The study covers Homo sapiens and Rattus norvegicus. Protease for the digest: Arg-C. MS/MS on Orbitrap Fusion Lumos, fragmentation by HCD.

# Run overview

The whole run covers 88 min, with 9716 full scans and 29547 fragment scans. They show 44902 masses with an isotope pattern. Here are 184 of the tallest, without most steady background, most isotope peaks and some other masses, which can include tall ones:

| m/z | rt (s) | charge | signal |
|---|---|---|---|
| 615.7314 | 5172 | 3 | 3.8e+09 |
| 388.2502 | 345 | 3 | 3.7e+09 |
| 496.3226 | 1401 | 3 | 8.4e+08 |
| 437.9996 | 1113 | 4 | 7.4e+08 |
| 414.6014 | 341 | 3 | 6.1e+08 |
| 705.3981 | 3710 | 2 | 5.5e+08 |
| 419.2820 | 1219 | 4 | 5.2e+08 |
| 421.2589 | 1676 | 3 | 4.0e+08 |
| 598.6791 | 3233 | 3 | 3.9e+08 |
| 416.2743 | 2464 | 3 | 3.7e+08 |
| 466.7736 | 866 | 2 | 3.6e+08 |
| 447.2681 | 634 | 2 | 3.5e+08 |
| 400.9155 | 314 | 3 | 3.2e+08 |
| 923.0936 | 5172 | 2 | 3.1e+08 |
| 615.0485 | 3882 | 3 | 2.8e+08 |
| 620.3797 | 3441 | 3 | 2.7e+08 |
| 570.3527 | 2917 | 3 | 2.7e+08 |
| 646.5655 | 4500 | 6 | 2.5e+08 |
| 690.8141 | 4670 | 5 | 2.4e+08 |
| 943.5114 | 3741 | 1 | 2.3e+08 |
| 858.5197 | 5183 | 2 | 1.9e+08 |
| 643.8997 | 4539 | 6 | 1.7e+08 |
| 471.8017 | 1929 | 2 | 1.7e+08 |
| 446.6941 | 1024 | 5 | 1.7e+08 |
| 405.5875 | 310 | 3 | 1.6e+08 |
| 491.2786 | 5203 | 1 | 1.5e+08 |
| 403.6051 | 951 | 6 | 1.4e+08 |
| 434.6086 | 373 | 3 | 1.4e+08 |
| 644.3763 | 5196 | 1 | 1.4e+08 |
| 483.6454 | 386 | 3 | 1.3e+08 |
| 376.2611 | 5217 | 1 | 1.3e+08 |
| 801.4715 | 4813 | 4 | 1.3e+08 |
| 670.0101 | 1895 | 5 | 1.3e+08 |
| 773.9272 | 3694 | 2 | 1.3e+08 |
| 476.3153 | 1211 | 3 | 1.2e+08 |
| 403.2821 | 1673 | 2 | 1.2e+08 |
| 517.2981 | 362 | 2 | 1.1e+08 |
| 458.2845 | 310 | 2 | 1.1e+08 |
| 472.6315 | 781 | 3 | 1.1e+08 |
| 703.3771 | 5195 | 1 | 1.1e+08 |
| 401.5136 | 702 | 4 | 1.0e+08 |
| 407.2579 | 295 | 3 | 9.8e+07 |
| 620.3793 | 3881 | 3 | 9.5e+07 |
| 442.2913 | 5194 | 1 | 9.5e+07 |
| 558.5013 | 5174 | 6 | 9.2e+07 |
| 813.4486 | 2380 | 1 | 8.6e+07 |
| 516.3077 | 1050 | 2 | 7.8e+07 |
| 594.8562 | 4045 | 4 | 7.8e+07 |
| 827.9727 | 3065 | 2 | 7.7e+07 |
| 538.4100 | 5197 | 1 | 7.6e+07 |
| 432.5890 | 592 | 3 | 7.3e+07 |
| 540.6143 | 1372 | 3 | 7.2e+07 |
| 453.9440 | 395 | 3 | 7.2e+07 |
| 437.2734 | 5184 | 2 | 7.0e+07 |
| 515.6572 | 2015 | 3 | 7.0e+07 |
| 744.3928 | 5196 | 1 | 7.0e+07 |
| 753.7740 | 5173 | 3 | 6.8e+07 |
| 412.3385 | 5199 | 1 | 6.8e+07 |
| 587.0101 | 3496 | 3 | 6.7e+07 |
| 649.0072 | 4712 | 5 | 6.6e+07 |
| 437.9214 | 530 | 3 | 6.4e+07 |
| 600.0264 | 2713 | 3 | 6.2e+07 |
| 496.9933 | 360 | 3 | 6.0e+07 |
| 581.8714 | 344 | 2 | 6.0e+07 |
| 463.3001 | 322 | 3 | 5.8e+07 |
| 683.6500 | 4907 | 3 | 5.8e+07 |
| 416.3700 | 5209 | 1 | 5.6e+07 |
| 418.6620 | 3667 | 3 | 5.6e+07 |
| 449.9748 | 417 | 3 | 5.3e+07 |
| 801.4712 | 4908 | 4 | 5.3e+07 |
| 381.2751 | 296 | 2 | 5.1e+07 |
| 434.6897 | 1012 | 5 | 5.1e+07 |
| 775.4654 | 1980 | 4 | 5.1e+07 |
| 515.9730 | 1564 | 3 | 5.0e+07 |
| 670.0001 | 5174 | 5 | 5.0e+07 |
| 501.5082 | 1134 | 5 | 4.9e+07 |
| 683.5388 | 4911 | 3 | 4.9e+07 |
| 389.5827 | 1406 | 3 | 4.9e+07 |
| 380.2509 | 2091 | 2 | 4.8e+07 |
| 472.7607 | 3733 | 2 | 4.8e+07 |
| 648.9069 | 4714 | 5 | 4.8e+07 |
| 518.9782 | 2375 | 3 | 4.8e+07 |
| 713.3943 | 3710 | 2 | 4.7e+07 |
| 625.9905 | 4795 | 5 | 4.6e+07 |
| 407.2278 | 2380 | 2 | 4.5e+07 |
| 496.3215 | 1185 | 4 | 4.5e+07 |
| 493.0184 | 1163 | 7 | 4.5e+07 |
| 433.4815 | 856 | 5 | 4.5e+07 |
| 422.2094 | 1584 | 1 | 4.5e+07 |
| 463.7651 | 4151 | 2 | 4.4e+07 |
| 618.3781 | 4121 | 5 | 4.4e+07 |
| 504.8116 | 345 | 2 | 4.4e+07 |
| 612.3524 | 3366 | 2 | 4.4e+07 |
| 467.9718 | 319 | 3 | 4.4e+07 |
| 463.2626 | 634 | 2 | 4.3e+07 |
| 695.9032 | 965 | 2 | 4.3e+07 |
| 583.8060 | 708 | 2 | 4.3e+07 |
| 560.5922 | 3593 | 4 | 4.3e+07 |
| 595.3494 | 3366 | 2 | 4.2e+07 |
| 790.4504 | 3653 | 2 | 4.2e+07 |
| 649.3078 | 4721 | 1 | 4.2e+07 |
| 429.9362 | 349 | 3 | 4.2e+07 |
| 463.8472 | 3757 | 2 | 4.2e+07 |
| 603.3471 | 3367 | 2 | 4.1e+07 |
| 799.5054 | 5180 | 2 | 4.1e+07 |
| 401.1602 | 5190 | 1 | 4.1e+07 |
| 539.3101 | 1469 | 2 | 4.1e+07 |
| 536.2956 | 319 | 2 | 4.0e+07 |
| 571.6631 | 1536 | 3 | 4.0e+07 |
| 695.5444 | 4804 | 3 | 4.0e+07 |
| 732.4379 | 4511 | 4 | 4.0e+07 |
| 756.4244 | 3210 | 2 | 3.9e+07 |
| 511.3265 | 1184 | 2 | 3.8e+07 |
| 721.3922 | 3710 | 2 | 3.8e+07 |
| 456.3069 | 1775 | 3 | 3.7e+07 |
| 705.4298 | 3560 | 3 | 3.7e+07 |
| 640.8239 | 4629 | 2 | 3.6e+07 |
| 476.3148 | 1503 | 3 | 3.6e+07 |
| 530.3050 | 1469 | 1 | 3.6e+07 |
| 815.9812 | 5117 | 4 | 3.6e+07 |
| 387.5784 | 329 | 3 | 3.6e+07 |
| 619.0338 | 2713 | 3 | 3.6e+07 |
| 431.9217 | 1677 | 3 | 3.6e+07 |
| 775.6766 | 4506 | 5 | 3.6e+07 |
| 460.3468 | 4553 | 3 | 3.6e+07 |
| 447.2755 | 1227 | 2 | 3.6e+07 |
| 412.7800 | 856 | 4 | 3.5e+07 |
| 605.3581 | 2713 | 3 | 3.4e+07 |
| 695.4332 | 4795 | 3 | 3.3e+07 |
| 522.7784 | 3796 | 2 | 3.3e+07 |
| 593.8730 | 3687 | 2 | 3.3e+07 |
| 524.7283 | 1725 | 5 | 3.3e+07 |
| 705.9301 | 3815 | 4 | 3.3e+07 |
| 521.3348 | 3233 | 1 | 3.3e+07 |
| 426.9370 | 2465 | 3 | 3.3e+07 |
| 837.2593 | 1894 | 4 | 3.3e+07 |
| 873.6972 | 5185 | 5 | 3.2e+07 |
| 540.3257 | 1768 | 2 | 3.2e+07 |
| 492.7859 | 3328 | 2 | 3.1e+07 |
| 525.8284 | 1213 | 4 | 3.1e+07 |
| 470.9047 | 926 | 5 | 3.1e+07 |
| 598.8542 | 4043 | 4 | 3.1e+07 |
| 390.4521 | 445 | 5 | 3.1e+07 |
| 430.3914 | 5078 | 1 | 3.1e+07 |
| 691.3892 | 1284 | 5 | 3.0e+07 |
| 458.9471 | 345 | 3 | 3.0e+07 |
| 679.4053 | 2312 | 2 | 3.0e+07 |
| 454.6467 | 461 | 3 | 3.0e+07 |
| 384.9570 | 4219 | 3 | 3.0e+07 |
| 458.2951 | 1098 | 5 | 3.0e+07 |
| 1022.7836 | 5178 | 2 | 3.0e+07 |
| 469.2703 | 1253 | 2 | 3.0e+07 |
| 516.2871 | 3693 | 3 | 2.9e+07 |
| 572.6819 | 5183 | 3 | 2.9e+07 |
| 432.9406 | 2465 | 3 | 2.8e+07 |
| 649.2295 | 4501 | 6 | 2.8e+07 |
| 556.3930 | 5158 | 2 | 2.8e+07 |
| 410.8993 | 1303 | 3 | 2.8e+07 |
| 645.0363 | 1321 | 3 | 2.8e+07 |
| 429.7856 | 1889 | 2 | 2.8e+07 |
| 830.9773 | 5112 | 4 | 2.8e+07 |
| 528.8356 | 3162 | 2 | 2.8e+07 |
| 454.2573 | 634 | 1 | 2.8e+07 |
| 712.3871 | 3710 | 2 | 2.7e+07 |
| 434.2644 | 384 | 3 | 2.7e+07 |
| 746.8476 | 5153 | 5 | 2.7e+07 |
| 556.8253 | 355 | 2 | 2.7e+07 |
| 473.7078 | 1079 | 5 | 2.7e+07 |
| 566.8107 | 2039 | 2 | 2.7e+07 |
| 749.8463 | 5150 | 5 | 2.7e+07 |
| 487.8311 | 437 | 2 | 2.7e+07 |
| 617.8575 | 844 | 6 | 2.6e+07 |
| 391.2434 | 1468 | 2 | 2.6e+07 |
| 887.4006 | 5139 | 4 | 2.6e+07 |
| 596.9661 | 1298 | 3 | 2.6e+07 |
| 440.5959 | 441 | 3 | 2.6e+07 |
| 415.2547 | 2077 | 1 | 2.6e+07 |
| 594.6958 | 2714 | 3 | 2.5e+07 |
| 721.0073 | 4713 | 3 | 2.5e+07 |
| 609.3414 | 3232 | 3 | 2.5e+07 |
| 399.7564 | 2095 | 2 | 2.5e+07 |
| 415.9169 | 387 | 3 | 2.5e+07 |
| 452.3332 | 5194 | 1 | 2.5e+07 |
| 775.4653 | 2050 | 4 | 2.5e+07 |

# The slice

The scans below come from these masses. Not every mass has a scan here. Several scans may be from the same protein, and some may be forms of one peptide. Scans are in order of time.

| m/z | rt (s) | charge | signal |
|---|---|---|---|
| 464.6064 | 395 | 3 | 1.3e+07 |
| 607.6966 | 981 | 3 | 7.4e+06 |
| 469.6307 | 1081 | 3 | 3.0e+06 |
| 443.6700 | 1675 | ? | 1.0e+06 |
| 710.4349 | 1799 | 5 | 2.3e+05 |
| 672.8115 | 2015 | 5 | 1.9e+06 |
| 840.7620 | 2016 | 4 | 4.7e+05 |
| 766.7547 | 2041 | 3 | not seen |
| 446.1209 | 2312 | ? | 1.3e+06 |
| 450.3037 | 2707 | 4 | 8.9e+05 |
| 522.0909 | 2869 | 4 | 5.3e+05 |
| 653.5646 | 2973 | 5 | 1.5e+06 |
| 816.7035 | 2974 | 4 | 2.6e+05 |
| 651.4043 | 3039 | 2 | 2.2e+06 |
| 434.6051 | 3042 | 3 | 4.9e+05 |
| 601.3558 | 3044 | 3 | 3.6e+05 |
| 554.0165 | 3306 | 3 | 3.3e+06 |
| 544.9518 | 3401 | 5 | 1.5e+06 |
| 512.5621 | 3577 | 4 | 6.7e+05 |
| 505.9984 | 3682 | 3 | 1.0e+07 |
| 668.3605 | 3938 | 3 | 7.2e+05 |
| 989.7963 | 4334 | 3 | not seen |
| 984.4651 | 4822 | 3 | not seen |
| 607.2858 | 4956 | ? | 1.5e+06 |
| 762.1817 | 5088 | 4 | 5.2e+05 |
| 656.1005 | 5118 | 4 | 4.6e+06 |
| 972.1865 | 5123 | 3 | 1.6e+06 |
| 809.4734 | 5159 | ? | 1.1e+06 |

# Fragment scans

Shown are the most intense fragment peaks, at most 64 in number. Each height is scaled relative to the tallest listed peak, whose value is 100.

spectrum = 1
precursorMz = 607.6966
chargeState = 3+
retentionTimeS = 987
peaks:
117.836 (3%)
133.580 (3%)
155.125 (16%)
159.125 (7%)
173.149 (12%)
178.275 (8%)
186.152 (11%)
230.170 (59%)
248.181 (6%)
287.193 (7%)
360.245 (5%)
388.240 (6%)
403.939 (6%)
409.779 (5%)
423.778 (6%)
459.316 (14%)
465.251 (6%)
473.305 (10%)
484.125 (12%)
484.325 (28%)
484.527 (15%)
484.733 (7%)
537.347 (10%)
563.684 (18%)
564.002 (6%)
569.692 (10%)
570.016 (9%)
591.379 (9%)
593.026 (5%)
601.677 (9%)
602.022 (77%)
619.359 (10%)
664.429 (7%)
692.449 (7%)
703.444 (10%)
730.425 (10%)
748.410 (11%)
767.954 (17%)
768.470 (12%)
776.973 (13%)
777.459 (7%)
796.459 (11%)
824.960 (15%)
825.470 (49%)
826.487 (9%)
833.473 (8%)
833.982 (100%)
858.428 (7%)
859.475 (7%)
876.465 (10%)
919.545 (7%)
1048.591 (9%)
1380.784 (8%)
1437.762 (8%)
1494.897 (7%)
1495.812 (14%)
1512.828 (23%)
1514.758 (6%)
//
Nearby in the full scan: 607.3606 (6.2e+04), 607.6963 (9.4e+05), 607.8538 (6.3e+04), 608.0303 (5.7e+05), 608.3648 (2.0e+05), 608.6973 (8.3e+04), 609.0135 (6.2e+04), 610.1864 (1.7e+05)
Identified fragments: y3 +K(tmt)EN (619.359), y4 +E (748.410), y5 +Q (876.465), y9++ (767.954), b1 +(tmt)-G (287.193), b2 +T (388.240), b4++ +K(tmt)T (423.778), b5++ +V (473.305), b6++ +Q (537.347), a2 (360.245), parent-NH3+++ (602.022), intact tag (230.170)
Interpretation: (tmt)-GTK(tmt)TVQEK(tmt)EN (near certain, 99%)

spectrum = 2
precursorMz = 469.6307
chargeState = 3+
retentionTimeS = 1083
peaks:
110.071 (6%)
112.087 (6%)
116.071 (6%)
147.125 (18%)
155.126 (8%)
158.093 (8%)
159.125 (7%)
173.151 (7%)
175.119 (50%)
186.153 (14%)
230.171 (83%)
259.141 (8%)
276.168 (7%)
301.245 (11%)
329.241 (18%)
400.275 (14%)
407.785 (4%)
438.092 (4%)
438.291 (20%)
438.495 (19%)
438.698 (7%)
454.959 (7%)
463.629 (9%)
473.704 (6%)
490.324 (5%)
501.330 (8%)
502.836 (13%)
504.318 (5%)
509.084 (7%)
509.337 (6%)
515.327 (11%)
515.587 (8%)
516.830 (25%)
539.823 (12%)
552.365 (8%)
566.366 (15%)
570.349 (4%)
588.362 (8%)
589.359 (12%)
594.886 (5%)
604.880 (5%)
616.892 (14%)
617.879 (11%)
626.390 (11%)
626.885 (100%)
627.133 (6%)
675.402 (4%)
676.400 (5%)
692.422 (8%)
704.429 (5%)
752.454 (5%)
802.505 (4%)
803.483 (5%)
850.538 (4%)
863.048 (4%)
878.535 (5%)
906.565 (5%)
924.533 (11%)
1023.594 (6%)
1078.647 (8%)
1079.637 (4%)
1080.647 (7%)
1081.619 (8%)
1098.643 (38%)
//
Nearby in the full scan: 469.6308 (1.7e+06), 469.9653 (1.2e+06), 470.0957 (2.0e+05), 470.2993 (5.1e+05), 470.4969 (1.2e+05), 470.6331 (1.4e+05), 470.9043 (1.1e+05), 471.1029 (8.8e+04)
Identified fragments: y1 +R (175.119), y2 +T (276.168), y6 (906.565), y7++ +T (504.318), y8 +A (1078.647), y8++ (539.823), b1 +(tmt)-V (329.241), b2 +A (400.275), b3 +T (501.330), b4 +S (588.362), b5 +S (675.402), b6++ +K(tmt) (516.830), b7++ +V (566.366), b8++ +T (616.892), y1-NH3 (158.093), y2-NH3 (259.141), y5-NH3 (802.505), b4-H2O (570.349), a1 (301.245), parent-H2O+++ (463.629), immonium R-NH3 (112.087), intact tag (230.171)
Interpretation: (tmt)-VATSSK(tmt)VTR (near certain, 99%)

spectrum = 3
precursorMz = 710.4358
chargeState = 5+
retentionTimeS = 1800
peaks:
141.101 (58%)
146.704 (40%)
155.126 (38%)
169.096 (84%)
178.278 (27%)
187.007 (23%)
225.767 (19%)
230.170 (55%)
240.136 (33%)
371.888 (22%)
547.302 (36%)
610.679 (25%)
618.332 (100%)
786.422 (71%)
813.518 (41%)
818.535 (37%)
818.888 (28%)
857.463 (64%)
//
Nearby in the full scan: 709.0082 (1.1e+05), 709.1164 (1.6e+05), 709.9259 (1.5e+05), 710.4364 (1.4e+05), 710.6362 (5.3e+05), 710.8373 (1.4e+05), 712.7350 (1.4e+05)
Identified fragments: b3 +(tmt)-SET (547.302), b4 +A (618.332), b6 +PA (786.422), b7 +A (857.463), APA internal (240.136), intact tag (230.170)
Interpretation: (tmt)-SETAPAAPAAPAPAEK(tmt)TPIK(tmt)K(tmt)K(tmt)AR with an M+1 precursor (toss-up, 60%)

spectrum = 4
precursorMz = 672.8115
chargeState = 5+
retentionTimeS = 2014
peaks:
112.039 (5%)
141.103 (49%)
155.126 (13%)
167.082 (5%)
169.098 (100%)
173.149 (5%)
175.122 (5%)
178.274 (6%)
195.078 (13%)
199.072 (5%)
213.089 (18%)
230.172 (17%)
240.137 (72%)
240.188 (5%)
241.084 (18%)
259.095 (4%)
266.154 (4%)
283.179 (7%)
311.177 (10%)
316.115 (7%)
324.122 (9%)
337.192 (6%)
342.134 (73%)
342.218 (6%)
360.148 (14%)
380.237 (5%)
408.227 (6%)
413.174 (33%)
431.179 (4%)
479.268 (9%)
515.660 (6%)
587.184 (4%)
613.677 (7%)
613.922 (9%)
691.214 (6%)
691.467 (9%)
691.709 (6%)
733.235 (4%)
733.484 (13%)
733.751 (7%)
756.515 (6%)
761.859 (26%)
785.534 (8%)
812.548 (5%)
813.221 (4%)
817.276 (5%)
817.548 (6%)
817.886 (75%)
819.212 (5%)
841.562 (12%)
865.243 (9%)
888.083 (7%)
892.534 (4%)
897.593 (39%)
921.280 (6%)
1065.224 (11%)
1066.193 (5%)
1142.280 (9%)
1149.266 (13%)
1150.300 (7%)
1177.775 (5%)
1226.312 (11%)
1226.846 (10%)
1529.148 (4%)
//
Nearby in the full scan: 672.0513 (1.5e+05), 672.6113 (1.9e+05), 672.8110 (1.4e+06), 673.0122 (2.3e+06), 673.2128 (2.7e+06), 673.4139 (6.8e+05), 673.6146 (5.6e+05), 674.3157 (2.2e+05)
Identified fragments: y1 +R (175.122), y12++ (1142.280), y12+++ (761.859), y13++ +A (1177.775), y13+++ (785.534), y14++ +P (1226.312), y14+++ (817.886), y15+++ +A (841.562), y16+++ +A (865.243), y17+++ +P (897.593), y18+++ +A (921.280), b2 +(ac)-SE (259.095), b3 +T (360.148), b4 +A (431.179), b2-H2O (241.084), b3-H2O (342.134), b4-H2O (413.174), APA internal (240.137), PAP internal (266.154), APAA internal (311.177), PAAP internal (337.192), PAAPA internal (408.227), PAAPAA internal (479.268), intact tag (230.172)
Interpretation: (ac)-SETAPAAPAAPAPAEK(tmt)TPIK(tmt)K(tmt)K(tmt)AR (very likely, 90%)

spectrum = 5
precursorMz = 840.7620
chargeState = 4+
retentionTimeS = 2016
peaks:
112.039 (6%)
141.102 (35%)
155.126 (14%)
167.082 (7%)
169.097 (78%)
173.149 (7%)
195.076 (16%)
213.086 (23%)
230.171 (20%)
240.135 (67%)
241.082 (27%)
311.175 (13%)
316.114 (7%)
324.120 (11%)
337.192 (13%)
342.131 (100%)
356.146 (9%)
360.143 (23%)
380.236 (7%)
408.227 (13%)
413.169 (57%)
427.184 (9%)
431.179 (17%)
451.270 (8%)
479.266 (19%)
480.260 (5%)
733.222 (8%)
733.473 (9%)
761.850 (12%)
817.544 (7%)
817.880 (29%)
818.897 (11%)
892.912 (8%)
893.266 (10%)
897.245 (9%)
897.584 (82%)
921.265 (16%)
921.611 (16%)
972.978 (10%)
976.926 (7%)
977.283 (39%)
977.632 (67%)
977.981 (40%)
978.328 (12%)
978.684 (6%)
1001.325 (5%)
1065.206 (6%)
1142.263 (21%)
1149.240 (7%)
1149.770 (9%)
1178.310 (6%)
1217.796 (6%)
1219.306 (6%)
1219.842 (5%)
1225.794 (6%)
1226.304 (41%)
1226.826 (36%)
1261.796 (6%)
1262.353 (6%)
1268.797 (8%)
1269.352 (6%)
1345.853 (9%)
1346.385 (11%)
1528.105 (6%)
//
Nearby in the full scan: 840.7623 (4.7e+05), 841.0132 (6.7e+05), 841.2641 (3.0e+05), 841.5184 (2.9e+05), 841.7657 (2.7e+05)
The same neutral mass as scan 4, at another charge and at about the same time. The peaks in common include that scan's b3, b4, y12++, y12+++, y14++, y14+++, y17+++ and y18+++.
Identified fragments: y7 (1528.105), y12++ (1142.263), y12+++ (761.850), y14++ +PA (1226.304), y14+++ (817.880), y17++ +PAA (1345.853), y17+++ (897.584), y18+++ +A (921.265), y20+++ +PA (977.283), b3 +(ac)-SET (360.143), b4 +A (431.179), y14-NH3++ (1217.796), b2-H2O (241.082), b3-H2O (342.131), b4-H2O (413.169), APA internal (240.135), APAA internal (311.175), PAAP internal (337.192), PAAPA internal (408.227), PAAPAA internal (479.266), intact tag (230.171)
Interpretation: (ac)-SETAPAAPAAPAPAEK(tmt)TPIK(tmt)K(tmt)K(tmt)AR (very likely, 90%)

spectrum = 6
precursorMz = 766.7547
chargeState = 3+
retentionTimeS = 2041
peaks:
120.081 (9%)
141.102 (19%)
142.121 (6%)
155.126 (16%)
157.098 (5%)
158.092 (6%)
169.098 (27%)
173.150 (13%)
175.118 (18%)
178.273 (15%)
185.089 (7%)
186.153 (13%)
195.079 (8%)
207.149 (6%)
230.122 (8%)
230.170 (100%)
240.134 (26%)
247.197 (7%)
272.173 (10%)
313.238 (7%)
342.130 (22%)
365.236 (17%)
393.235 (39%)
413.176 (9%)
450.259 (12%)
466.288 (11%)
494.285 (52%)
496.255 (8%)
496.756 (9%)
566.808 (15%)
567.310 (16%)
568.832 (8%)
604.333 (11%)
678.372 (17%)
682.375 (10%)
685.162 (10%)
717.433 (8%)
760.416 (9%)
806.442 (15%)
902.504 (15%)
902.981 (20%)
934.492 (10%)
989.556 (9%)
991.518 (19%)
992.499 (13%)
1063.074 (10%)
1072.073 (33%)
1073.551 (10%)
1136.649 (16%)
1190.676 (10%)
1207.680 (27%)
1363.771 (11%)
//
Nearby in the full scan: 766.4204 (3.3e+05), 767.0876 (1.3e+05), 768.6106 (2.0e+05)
Identified fragments: y1 +R (175.118), y7 (989.556), y8 +F (1136.649), y8++ (568.832), y9 +A (1207.680), y9++ (604.333), y11 +GV (1363.771), y11++ (682.375), y15++ (902.504), b1 +(tmt)-Y (393.235), b2 +T (494.285), b4 +PS (678.372), b5 +Q (806.442), b6 +Q (934.492), b7 +G (991.518), y1-NH3 (158.092), y9-NH3 (1190.676), b8-NH3 (1073.551), a1 (365.236), a2 (466.288), parent-H2O+++ (760.416), immonium F (120.081), intact tag (230.170)
Interpretation: (tmt)-YTPSQQGVAFNSGAK(tmt)QR with an M+1 precursor (near certain, 99%)

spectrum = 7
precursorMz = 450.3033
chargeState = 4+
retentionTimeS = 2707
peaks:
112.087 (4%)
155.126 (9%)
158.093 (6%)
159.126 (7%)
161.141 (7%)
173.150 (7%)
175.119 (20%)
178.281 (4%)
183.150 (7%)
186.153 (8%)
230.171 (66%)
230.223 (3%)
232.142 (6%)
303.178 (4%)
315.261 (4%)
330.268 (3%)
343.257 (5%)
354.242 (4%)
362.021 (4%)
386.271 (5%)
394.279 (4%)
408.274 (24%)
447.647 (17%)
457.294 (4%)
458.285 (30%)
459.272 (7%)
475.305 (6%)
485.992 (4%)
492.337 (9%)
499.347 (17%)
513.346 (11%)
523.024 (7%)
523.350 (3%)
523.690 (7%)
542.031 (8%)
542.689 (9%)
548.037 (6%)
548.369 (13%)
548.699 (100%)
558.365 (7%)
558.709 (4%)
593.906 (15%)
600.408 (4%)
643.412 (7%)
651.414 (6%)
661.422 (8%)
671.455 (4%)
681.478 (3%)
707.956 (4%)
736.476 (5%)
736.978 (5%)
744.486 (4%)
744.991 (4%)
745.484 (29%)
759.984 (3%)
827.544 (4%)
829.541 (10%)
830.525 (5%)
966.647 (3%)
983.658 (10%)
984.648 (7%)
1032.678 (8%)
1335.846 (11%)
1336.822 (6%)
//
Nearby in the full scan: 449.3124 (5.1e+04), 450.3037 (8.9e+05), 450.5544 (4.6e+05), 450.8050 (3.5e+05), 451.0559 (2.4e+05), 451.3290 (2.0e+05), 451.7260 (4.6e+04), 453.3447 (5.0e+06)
Identified fragments: y1 +R (175.119), y2 +G (232.142), y3 +A (303.178), y7 (983.658), y7++ (492.337), y8+++ +K(tmt) (447.647), y9+++ +D (485.992), b1 +(tmt)-I (343.257), b2 +D (458.285), b3++ +K(tmt) (408.274), b5++ +PI (513.346), b7+++ +LK(tmt) (499.347), b8+++ +A (523.024), b9+++ +G (542.031), y1-NH3 (158.093), y4-NH3 (643.412), y7-NH3 (966.647), a1 (315.261), immonium R-NH3 (112.087), intact tag (230.171)
Interpretation: (tmt)-IDK(tmt)PILK(tmt)AGR (near certain, 99%)

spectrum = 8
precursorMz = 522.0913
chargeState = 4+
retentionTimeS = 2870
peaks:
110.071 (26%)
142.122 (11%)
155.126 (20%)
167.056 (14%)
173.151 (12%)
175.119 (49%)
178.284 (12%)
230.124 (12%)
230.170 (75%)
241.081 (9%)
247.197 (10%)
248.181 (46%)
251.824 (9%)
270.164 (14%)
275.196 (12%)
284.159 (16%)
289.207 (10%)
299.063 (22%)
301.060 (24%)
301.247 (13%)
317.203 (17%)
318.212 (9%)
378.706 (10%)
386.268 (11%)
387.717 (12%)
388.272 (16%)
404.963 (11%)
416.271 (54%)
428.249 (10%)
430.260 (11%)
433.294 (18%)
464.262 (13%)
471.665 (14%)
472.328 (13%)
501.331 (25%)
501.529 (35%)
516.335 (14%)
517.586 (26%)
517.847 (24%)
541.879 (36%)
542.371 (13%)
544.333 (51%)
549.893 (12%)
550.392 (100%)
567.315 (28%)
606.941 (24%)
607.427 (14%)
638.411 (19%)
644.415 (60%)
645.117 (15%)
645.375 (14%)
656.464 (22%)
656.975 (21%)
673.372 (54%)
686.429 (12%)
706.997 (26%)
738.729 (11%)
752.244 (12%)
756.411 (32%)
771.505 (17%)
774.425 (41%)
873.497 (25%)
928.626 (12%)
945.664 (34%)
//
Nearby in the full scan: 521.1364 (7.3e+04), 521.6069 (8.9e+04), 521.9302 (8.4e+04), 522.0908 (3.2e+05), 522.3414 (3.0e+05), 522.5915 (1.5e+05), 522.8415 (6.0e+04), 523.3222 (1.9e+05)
Identified fragments: y1 +R (175.119), y5++ (550.392), y6++ +L (606.941), y6+++ (404.963), y7++ +V (656.464), y8++ +T (706.997), y8+++ (471.665), y9++ +E (771.505), b1 +(tmt)-S (317.203), b2 +V (416.271), b3 +Q (544.333), b4 +E (673.372), b5 +T (774.425), b6 +V (873.497), y5-NH3++ (541.879), b5-H2O (756.411), a1 (289.207), a2 (388.272), a3 (516.335), parent-H2O++++ (517.586), intact tag (230.170)
Interpretation: (tmt)-SVQETVLPIK(tmt)K(tmt)R (near certain, 99%)

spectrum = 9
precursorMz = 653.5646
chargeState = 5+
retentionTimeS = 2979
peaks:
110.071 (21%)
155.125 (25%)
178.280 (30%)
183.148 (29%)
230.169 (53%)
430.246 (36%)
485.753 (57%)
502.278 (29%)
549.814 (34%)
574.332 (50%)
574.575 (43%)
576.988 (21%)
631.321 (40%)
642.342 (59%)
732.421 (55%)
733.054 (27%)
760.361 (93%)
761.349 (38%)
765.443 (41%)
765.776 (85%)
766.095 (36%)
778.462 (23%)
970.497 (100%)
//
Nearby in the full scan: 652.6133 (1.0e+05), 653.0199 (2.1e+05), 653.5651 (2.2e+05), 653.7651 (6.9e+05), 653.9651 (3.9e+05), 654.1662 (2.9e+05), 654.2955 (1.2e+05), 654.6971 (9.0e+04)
Identified fragments: y4 (502.278), y5 +E (631.321), y6 +E (760.361), y8 +PL (970.497), y8++ (485.753), b2 +(tmt)-EA (430.246), b4 +PD (642.342), b14+++ (732.421), b15+++ +V (765.443), immonium H (110.071), b15+++ isotope (765.776)
Interpretation: (tmt)-EAPDTAEK(tmt)AK(tmt)SHLEVPLEENVNR (very likely, 90%)

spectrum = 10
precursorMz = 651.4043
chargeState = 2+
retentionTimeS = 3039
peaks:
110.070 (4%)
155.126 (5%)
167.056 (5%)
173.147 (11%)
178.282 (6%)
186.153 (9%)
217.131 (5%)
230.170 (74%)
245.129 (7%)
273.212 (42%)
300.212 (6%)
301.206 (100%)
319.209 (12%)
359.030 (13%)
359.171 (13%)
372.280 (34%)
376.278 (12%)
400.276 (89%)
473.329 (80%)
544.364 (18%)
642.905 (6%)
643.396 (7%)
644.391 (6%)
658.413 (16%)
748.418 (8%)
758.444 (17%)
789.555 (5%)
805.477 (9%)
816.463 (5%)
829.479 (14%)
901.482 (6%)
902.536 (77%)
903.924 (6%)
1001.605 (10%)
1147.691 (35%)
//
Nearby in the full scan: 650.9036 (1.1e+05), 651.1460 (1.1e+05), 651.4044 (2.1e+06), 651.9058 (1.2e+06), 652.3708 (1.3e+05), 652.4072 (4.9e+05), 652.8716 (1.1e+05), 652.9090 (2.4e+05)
Identified fragments: y1 +K(tmt) (376.278), y2 +P (473.329), y3 +A (544.364), y4 +N (658.413), y5 +F (805.477), y6 +P (902.536), y7 +V (1001.605), b1 +(tmt)-A (301.206), b2 +V (400.276), b4 +PF (644.391), b5 +N (758.444), b6 +A (829.479), a1 (273.212), a2 (372.280), PF internal (245.129), PFN internal (359.171), intact tag (230.170)
Interpretation: (tmt)-AVPFNAPK(tmt) (near certain, 99%)

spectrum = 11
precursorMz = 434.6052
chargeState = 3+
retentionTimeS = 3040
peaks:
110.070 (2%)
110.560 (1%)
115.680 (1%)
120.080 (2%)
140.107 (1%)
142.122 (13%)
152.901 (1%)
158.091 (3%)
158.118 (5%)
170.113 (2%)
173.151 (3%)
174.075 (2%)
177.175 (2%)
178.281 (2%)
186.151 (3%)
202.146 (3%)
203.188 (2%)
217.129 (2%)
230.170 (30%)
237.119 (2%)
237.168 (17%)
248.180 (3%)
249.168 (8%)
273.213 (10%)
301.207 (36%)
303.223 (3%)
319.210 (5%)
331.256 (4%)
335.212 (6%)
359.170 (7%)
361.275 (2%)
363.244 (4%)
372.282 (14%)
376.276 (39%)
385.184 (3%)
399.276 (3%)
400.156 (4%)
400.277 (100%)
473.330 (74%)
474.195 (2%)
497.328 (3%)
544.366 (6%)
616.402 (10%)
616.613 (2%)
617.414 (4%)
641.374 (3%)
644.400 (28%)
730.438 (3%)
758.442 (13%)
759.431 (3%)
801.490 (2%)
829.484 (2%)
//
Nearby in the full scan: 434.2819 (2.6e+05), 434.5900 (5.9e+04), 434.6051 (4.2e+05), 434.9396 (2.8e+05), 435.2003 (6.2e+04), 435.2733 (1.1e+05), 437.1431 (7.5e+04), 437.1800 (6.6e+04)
Same neutral mass as scan 10, at another charge and at about the same time. Recurring here: scan 10's b1, b2, b4, b5, b6, y1, y2 and y3.
Identified fragments: y1 +K(tmt) (376.276), y2 +P (473.330), y2++ (237.168), y3 +A (544.366), b1 +(tmt)-A (301.207), b2 +V (400.277), b3 +P (497.328), b4 +F (644.400), b5 +N (758.442), b6 +A (829.484), a1 (273.213), a2 (372.282), a4 (616.402), PFN internal (359.170), immonium F (120.080), intact tag (230.170)
Interpretation: (tmt)-AVPFNAPK(tmt) (near certain, 99%)

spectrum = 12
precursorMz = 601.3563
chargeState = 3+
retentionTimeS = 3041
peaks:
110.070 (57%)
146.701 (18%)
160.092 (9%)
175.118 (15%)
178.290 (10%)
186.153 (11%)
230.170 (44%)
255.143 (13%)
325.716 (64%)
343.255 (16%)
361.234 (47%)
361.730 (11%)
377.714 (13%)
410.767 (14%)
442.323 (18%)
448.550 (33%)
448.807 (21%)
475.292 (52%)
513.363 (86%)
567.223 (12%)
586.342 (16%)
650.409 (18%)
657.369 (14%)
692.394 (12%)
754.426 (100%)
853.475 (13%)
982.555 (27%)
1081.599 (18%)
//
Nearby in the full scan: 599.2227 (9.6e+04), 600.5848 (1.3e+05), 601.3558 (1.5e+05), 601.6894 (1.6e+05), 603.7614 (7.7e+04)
Identified fragments: y1 +R (175.118), y5 (586.342), y6 +A (657.369), y7 +P (754.426), y7++ (377.714), y8 +V (853.475), y10 +VE (1081.599), b1 +(tmt)-I (343.255), b2 +V (442.323), b3 +A (513.363), b4 +H (650.409), b4++ (325.716), b5++ +A (361.234), b6++ +V (410.767), b7++ +E (475.292), y2-NH3 (255.143), immonium H (110.070), intact tag (230.170)
Interpretation: (tmt)-IVAHAVEVPAVQSPR (near certain, 99%)

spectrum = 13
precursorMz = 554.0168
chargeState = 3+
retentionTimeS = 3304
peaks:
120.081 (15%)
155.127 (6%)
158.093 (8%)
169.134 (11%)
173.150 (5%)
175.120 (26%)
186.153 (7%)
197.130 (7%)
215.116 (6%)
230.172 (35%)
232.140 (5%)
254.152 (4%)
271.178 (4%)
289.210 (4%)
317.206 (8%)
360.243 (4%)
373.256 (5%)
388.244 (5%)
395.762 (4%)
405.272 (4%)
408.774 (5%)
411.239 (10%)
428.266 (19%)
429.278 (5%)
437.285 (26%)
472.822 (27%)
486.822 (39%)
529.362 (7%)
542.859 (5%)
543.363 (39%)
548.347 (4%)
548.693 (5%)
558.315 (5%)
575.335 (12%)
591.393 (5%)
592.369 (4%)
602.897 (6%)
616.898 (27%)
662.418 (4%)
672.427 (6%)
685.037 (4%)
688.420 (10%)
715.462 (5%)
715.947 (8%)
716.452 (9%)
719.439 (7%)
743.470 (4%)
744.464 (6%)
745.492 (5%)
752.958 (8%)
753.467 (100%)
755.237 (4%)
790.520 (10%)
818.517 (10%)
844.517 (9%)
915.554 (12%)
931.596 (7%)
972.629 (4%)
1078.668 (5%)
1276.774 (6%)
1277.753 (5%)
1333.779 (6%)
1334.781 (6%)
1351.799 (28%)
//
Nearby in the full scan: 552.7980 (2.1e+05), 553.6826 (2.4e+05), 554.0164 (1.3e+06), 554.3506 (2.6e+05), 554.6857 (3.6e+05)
Identified fragments: y1 +R (175.120), y2 +G (232.140), y4 +PV (428.266), y5 +F (575.335), y6 +I (688.420), y8 +GV (844.517), y9 +A (915.554), y11++ +AK(tmt) (672.427), b1 +(tmt)-S (317.206), b2 +A (388.244), b3++ +K(tmt) (373.256), b4++ +A (408.774), b5++ +G (437.285), b6 +V (972.629), b6++ (486.822), b7++ +I (543.363), b8++ +F (616.898), b11++ +PVG (743.470), y1-NH3 (158.093), y2-NH3 (215.116), y4-NH3 (411.239), y5-NH3 (558.315), a1 (289.210), parent-NH3+++ (548.347), PV-CO internal (169.134), PV internal (197.130), PVG internal (254.152), immonium F (120.081), intact tag (230.172)
Interpretation: (tmt)-SAK(tmt)AGVIFPVGR (near certain, 99%)

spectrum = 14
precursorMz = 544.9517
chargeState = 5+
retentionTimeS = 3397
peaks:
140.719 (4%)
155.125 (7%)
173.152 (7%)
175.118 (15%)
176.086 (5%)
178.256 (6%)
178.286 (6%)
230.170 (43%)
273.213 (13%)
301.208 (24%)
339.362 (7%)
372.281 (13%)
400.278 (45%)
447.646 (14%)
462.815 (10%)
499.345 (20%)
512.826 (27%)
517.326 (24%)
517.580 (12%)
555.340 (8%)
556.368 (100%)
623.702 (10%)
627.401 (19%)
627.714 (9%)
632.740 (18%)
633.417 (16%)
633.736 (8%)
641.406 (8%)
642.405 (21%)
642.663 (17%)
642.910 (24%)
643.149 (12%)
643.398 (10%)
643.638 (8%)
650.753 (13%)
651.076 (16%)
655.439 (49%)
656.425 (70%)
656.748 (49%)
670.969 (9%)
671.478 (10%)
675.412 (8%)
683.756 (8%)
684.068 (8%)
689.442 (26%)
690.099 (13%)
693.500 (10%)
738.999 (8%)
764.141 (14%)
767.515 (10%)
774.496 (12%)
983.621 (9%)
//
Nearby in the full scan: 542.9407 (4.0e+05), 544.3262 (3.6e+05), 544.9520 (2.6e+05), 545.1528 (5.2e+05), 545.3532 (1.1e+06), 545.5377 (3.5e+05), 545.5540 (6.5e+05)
Identified fragments: y1 +R (175.118), y8++ (670.969), y8+++ (447.646), y14+++ (632.740), y15+++ +A (656.425), y16+++ +V (689.442), y19+++ +VGV (774.496), b1 +(tmt)-A (301.208), b2 +V (400.278), b3 +V (499.345), b4 +G (556.368), b5 +V (655.439), a1 (273.213), a2 (372.281), intact tag (230.170)
Interpretation: (tmt)-AVVGVVAGGGRIDK(tmt)PILK(tmt)AGR (very likely, 90%)

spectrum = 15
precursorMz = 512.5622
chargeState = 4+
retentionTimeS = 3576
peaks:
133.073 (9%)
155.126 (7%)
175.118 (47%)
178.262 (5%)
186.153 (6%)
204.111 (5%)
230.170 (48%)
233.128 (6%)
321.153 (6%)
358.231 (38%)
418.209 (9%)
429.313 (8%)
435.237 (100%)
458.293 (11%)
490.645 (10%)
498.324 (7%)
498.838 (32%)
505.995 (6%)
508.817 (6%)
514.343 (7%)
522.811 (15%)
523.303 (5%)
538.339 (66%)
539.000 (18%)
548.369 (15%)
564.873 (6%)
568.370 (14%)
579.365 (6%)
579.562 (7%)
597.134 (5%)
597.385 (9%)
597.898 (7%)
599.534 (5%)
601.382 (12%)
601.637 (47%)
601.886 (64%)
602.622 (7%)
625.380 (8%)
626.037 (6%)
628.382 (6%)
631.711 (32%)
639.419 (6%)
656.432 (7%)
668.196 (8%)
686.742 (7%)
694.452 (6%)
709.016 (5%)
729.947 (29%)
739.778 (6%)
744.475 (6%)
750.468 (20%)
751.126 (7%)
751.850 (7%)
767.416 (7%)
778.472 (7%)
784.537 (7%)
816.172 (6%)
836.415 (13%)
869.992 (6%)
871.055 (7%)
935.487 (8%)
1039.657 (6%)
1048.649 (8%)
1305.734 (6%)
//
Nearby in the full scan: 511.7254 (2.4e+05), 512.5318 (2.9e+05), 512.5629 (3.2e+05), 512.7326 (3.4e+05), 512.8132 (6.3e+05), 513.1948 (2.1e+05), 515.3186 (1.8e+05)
Identified fragments: y1 +R (175.118), y3 +PY (435.237), b2 +(tmt)-GA (358.231), b4 +PL (568.370), b6++ +AK(tmt) (498.838), b7++ +V (548.369), b8++ +V (597.898), b11+++ +FRD (538.339), y2-NH3 (321.153), y3-NH3 (418.209), y6-NH3 (836.415), y7-NH3 (935.487), intact tag (230.170)
Interpretation: (tmt)-GAPLAK(tmt)VVFRDPYR (near certain, 99%)

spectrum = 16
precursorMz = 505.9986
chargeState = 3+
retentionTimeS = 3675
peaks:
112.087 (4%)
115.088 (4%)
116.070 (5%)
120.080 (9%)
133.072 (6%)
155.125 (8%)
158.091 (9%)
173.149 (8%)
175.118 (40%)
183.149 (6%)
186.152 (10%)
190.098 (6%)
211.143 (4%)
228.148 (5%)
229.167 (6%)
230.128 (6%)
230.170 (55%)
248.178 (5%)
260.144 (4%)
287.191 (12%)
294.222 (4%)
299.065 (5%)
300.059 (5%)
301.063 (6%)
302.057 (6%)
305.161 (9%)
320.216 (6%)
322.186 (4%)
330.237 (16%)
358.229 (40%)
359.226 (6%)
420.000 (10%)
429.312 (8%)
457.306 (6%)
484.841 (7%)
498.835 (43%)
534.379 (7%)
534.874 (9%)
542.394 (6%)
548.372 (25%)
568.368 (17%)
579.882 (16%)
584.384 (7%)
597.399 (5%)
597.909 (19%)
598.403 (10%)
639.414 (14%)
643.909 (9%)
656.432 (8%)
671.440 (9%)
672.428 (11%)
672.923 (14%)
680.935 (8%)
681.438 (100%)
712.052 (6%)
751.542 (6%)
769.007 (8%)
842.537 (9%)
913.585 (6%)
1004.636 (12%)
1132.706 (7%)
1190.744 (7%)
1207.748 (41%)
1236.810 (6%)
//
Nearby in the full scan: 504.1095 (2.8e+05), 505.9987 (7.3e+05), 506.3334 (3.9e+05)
Compared with scan 15, the neutral mass is about 531.25 Da lighter. Shared peaks include scan 15's b2, b4, b6++, b7++, b8++ and y1.
Identified fragments: y1 +R (175.118), y2 +F (322.186), y8++ (579.882), b1 +(tmt)-G (287.191), b2 +A (358.229), b4 +PL (568.368), b5 +A (639.414), b6++ +K(tmt) (498.835), b7++ +V (548.372), b8++ +V (597.909), b9++ +F (671.440), y1-NH3 (158.091), y2-NH3 (305.161), a2 (330.237), immonium R-NH3 (112.087), immonium F (120.080), intact tag (230.170)
Interpretation: (tmt)-GAPLAK(tmt)VVFR (near certain, 99%)

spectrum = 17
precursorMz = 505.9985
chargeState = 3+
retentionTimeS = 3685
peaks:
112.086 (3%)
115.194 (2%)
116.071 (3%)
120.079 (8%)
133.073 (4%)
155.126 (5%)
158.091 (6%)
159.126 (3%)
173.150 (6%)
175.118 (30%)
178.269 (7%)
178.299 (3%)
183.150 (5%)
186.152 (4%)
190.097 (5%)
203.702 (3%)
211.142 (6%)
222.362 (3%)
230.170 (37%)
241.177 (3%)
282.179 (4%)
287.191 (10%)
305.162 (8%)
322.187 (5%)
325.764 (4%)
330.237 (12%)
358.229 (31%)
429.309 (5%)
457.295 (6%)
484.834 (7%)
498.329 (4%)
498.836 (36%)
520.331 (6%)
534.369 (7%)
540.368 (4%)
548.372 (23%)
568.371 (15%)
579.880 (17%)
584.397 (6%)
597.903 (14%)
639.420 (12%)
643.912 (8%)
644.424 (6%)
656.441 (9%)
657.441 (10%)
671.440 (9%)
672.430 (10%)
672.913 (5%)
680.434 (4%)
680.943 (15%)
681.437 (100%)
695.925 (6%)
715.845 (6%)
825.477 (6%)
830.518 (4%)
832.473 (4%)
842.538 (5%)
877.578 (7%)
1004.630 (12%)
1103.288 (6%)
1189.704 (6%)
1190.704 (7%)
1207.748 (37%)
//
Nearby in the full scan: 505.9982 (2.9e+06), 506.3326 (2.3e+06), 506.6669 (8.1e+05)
Same precursor as scan 16 and at about the same time. The peaks in common include scan 16's b4, b6++, b7++, b8++, b9++, y1, y2 and y8++.
Identified fragments: y1 +R (175.118), y2 +F (322.187), y4 +VV (520.331), y5 +K(tmt) (877.578), y8++ +PLA (579.880), b1 +(tmt)-G (287.191), b2 +A (358.229), b4 +PL (568.371), b6++ +AK(tmt) (498.836), b7++ +V (548.372), b8++ +V (597.903), b9++ +F (671.440), y1-NH3 (158.091), y2-NH3 (305.162), a2 (330.237), a4 (540.368), APL internal (282.179), immonium R-NH3 (112.086), immonium F (120.079), intact tag (230.170)
Interpretation: (tmt)-GAPLAK(tmt)VVFR (near certain, 99%)

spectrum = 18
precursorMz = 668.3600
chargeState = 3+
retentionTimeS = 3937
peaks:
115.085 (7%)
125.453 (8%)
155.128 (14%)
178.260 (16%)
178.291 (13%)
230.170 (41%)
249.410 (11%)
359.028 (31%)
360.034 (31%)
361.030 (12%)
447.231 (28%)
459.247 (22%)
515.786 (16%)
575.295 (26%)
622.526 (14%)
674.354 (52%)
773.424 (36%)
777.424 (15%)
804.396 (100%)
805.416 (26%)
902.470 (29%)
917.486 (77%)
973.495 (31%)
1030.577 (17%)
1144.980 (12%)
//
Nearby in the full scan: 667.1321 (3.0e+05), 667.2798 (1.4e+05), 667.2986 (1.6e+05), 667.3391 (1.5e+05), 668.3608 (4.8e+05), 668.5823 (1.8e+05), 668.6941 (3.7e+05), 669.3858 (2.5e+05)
Identified fragments: y4 (447.231), y5 +Q (575.295), y6 +V (674.354), y7 +V (773.424), y8 +E (902.470), y9 +A (973.495), b5 (804.396), b6 +L (917.486), b7 +L (1030.577), intact tag (230.170)
Interpretation: (tmt)-TSQEELLAEVVQGQSR (near certain, 99%)

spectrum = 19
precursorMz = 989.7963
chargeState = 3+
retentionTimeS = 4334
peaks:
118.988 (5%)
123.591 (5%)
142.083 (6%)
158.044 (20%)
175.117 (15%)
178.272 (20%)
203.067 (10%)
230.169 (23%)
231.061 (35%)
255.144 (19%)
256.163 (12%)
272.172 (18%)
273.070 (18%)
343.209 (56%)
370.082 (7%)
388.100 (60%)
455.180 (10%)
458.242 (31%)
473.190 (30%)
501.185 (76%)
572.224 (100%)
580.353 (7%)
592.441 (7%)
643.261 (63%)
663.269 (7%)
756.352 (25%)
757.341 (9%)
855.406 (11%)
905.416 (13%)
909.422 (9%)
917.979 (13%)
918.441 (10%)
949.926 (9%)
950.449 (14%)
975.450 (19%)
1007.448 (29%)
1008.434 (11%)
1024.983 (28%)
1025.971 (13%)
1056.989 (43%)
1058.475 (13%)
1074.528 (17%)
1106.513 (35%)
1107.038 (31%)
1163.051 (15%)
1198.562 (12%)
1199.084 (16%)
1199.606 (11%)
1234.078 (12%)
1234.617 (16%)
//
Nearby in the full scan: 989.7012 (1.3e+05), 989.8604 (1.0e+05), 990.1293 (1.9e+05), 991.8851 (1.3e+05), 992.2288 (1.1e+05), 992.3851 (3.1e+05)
Identified fragments: y1 +R (175.117), y2 +P (272.172), y3 +A (343.209), y4 +D (458.242), y9 (905.416), y17++ (949.926), y18++ +D (1007.448), y19++ +V (1056.989), y20++ +V (1106.513), y21++ +L (1163.051), y22++ +A (1198.562), y23++ +A (1234.078), b1 +[+42.0106]-D (158.044), b2 +D (273.070), b3 +D (388.100), b4 +I (501.185), b5 +A (572.224), b6 +A (643.261), b7 +L (756.352), b8 +V (855.406), y2-NH3 (255.144), y18-CH4SO++ (975.450), y19-CH4SO++ (1024.983), b3-H2O (370.082), a4 (473.190), DD-CO internal (203.067), DD internal (231.061), intact tag (230.169)
Interpretation: [+42.0106]-DDDIAALVVDNGSGM[+15.9949]CK[+229.1629]AGFAGDDAPR (very likely, 90%)

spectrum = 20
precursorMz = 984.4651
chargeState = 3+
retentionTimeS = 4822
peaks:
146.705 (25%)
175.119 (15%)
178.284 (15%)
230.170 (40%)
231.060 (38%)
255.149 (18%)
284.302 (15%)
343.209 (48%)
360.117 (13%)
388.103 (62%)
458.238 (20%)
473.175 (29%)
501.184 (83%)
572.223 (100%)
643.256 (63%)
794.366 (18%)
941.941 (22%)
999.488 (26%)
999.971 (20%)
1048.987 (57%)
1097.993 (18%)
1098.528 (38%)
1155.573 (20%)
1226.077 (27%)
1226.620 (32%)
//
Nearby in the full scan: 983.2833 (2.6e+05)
Relative to scan 19, the neutral mass is about 15.99 Da lighter. Shared peaks include scan 19's b3, b4, b5, b6, y1, y3 and y4. Moved by the same mass, divided by the ion's charge: scan 19's y17++ to 941.941, y19++ to 1048.987, y20++ to 1098.528.
Identified fragments: y1 +R (175.119), y3 +AP (343.209), y4 +D (458.238), y17++ (941.941), y19++ +VD (1048.987), y20++ +V (1098.528), b3 +[+42.0106]-DDD (388.103), b4 +I (501.184), b5 +A (572.223), b6 +A (643.256), y2-NH3 (255.149), DD internal (231.060), intact tag (230.170)
Interpretation: [+42.0106]-DDDIAALVVDNGSGMCK[+229.1629]AGFAGDDAPR (very likely, 90%)

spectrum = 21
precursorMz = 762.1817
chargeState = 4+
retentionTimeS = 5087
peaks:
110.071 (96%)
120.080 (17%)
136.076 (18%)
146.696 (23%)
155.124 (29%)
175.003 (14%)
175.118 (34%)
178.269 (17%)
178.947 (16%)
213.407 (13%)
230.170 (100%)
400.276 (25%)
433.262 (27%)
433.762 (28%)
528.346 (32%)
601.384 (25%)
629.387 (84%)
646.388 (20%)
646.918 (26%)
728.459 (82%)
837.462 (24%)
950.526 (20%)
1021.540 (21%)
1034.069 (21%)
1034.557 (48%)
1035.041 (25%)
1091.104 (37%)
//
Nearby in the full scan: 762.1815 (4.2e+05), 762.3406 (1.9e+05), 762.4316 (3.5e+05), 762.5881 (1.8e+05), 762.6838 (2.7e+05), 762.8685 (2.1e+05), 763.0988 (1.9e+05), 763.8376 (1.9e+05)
Identified fragments: y1 +R (175.118), y9 (1021.540), y16++ (1034.069), b2 +(tmt)-GL (400.276), b3 +Q (528.346), b4 +T (629.387), b5 +V (728.459), b6++ +H (433.262), immonium H (110.071), immonium F (120.080), immonium Y (136.076), intact tag (230.170), b6++ isotope (433.762)
Interpretation: (tmt)-GLQTVHINENFAK(tmt)LAEALYIADR with an M+1 precursor (very likely, 90%)

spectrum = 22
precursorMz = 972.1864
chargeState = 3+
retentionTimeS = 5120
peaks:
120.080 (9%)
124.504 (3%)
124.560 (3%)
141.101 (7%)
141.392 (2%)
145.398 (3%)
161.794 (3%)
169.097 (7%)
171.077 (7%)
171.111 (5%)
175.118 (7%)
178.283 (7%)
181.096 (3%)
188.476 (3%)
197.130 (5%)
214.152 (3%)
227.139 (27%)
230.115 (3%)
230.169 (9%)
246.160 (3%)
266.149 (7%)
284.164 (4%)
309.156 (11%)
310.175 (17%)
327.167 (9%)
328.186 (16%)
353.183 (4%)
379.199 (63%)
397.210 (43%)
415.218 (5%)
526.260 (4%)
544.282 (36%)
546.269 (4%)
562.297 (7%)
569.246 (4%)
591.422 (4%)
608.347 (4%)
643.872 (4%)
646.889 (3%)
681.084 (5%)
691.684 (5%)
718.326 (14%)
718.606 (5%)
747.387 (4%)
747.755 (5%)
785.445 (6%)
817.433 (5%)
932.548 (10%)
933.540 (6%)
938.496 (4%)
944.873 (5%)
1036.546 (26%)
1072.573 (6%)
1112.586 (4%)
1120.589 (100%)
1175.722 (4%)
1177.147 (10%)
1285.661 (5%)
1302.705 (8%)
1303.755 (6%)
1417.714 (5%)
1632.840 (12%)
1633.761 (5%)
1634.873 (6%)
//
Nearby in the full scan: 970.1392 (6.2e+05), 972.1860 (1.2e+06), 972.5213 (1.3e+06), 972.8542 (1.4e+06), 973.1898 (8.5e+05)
Identified fragments: y1 +R (175.118), y2 +A (246.160), y6 (932.548), y9 +QLE (1302.705), y12 +SQD (1632.840), y16++ (1036.546), y18++ +PA (1120.589), y19++ +L (1177.147), b2 +(ac)-AL (227.139), b3 +T (328.186), b4 +S (415.218), b5 +F (562.297), y21-NH3++ (1285.661), b3-H2O (310.175), b4-H2O (397.210), b5-H2O (544.282), PA-CO internal (141.101), PA internal (169.097), TQ internal (230.115), PAP internal (266.149), PTQ-H2O internal (309.156), PTQ internal (327.167), immonium F (120.080), intact tag (230.169)
Interpretation: (ac)-ALTSFLPAPTQLSQDQLEAEEK(tmt)AR (very likely, 90%)

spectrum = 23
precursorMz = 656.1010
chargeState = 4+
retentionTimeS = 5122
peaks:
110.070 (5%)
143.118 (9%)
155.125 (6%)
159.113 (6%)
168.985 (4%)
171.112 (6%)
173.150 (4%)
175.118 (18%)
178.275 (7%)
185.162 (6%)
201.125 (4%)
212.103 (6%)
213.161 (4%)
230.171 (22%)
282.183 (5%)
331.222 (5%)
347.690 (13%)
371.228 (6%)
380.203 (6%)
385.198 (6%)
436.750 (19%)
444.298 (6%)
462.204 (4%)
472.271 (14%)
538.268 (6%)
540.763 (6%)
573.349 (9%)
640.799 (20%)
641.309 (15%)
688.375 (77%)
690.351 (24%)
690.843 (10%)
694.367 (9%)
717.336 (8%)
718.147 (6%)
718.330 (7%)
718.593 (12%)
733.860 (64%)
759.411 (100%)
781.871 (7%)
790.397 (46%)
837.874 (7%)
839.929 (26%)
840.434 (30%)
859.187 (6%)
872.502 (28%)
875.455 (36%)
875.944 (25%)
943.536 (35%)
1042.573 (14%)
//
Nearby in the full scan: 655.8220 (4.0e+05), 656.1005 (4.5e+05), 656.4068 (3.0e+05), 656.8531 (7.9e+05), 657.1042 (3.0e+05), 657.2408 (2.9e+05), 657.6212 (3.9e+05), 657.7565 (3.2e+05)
Identified fragments: y1 +R (175.118), y4 +HPE (538.268), y5 +R (694.367), y5++ (347.690), y9++ (540.763), y11++ +AE (640.799), y13++ +SV (733.860), y14++ +L (790.397), y15++ +V (839.929), y16++ +A (875.455), b1 +(tmt)-T (331.222), b2 +I (444.298), b3 +E (573.349), b4 +D (688.375), b5 +A (759.411), b6 +I (872.502), b7 +A (943.536), b18++ (1042.573), y14-NH3++ (781.871), AV-CO internal (143.118), AV internal (171.112), LS internal (201.125), VL internal (213.161), AVLS internal (371.228), immonium H (110.070), intact tag (230.171), y15++ isotope (840.434)
Interpretation: (tmt)-TIEDAIAVLSVAEEAADRHPER (near certain, 99%)

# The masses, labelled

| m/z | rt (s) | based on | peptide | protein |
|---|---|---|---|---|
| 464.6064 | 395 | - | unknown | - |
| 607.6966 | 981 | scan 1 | (tmt)-GTK(tmt)TVQEK(tmt)EN | RPL8 |
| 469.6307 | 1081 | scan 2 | (tmt)-VATSSK(tmt)VTR | CCDC124 |
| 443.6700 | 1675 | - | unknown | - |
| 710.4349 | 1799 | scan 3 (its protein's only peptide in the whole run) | (tmt)-SETAPAAPAAPAPAEK(tmt)TPIK(tmt)K(tmt)K(tmt)AR with an M+1 precursor (uncertain) | H1-4, if the peptide is right (rests on one peptide) |
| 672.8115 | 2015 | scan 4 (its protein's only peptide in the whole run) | (ac)-SETAPAAPAAPAPAEK(tmt)TPIK(tmt)K(tmt)K(tmt)AR | H1-4 (rests on one peptide) |
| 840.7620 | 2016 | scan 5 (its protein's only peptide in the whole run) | (ac)-SETAPAAPAAPAPAEK(tmt)TPIK(tmt)K(tmt)K(tmt)AR | H1-4 (rests on one peptide) |
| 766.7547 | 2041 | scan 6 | (tmt)-YTPSQQGVAFNSGAK(tmt)QR with an M+1 precursor | SNW1 |
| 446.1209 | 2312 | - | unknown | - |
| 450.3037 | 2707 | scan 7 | (tmt)-IDK(tmt)PILK(tmt)AGR | RPL8 |
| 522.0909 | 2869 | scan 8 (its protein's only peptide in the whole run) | (tmt)-SVQETVLPIK(tmt)K(tmt)R | MECP2 (rests on one peptide) |
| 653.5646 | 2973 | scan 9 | (tmt)-EAPDTAEK(tmt)AK(tmt)SHLEVPLEENVNR | CCDC124 |
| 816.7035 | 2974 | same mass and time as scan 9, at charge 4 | (tmt)-EAPDTAEK(tmt)AK(tmt)SHLEVPLEENVNR | CCDC124 |
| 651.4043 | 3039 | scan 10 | (tmt)-AVPFNAPK(tmt) | CCDC124 |
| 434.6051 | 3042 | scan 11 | (tmt)-AVPFNAPK(tmt) | CCDC124 |
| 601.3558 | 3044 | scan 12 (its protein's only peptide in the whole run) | (tmt)-IVAHAVEVPAVQSPR | CDCA5 (rests on one peptide) |
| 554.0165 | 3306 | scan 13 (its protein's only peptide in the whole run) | (tmt)-SAK(tmt)AGVIFPVGR | MACROH2A1 (rests on one peptide) |
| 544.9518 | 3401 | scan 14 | (tmt)-AVVGVVAGGGRIDK(tmt)PILK(tmt)AGR | RPL8 |
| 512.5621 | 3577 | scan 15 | (tmt)-GAPLAK(tmt)VVFRDPYR | RPL8 |
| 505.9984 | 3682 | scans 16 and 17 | (tmt)-GAPLAK(tmt)VVFR | RPL8 |
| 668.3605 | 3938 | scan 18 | (tmt)-TSQEELLAEVVQGQSR | ZC3H14 |
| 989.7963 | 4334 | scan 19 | [+42.0106]-DDDIAALVVDNGSGM[+15.9949]CK[+229.1629]AGFAGDDAPR | ACTB |
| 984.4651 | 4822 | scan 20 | [+42.0106]-DDDIAALVVDNGSGMCK[+229.1629]AGFAGDDAPR | ACTB |
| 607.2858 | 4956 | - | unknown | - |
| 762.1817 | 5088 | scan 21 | (tmt)-GLQTVHINENFAK(tmt)LAEALYIADR with an M+1 precursor | SNW1 |
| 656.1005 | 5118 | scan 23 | (tmt)-TIEDAIAVLSVAEEAADRHPER | CCDC124 |
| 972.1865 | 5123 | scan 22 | (ac)-ALTSFLPAPTQLSQDQLEAEEK(tmt)AR | SNW1 |
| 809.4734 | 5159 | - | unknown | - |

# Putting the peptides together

- Scans 1, 7, 14, 15, 16 and 17: 5 peptides of Large ribosomal subunit protein uL2 (RPL8, P62917, Homo sapiens). These scans cover residues 55-68, 164-184 and 248-257 of its 257 residues.
- Scans 2, 9, 10, 11 and 23: 4 peptides of Coiled-coil domain-containing protein 124 (CCDC124, Q96CT7, Homo sapiens). These scans cover residues 89-97, 112-134, 146-167 and 216-223 of its 223 residues.
- Scans 6, 21 and 22: 3 peptides of SNW domain-containing protein 1 (SNW1, Q13573, Homo sapiens). These scans cover residues 2-25, 179-195 and 274-296 of its 536 residues.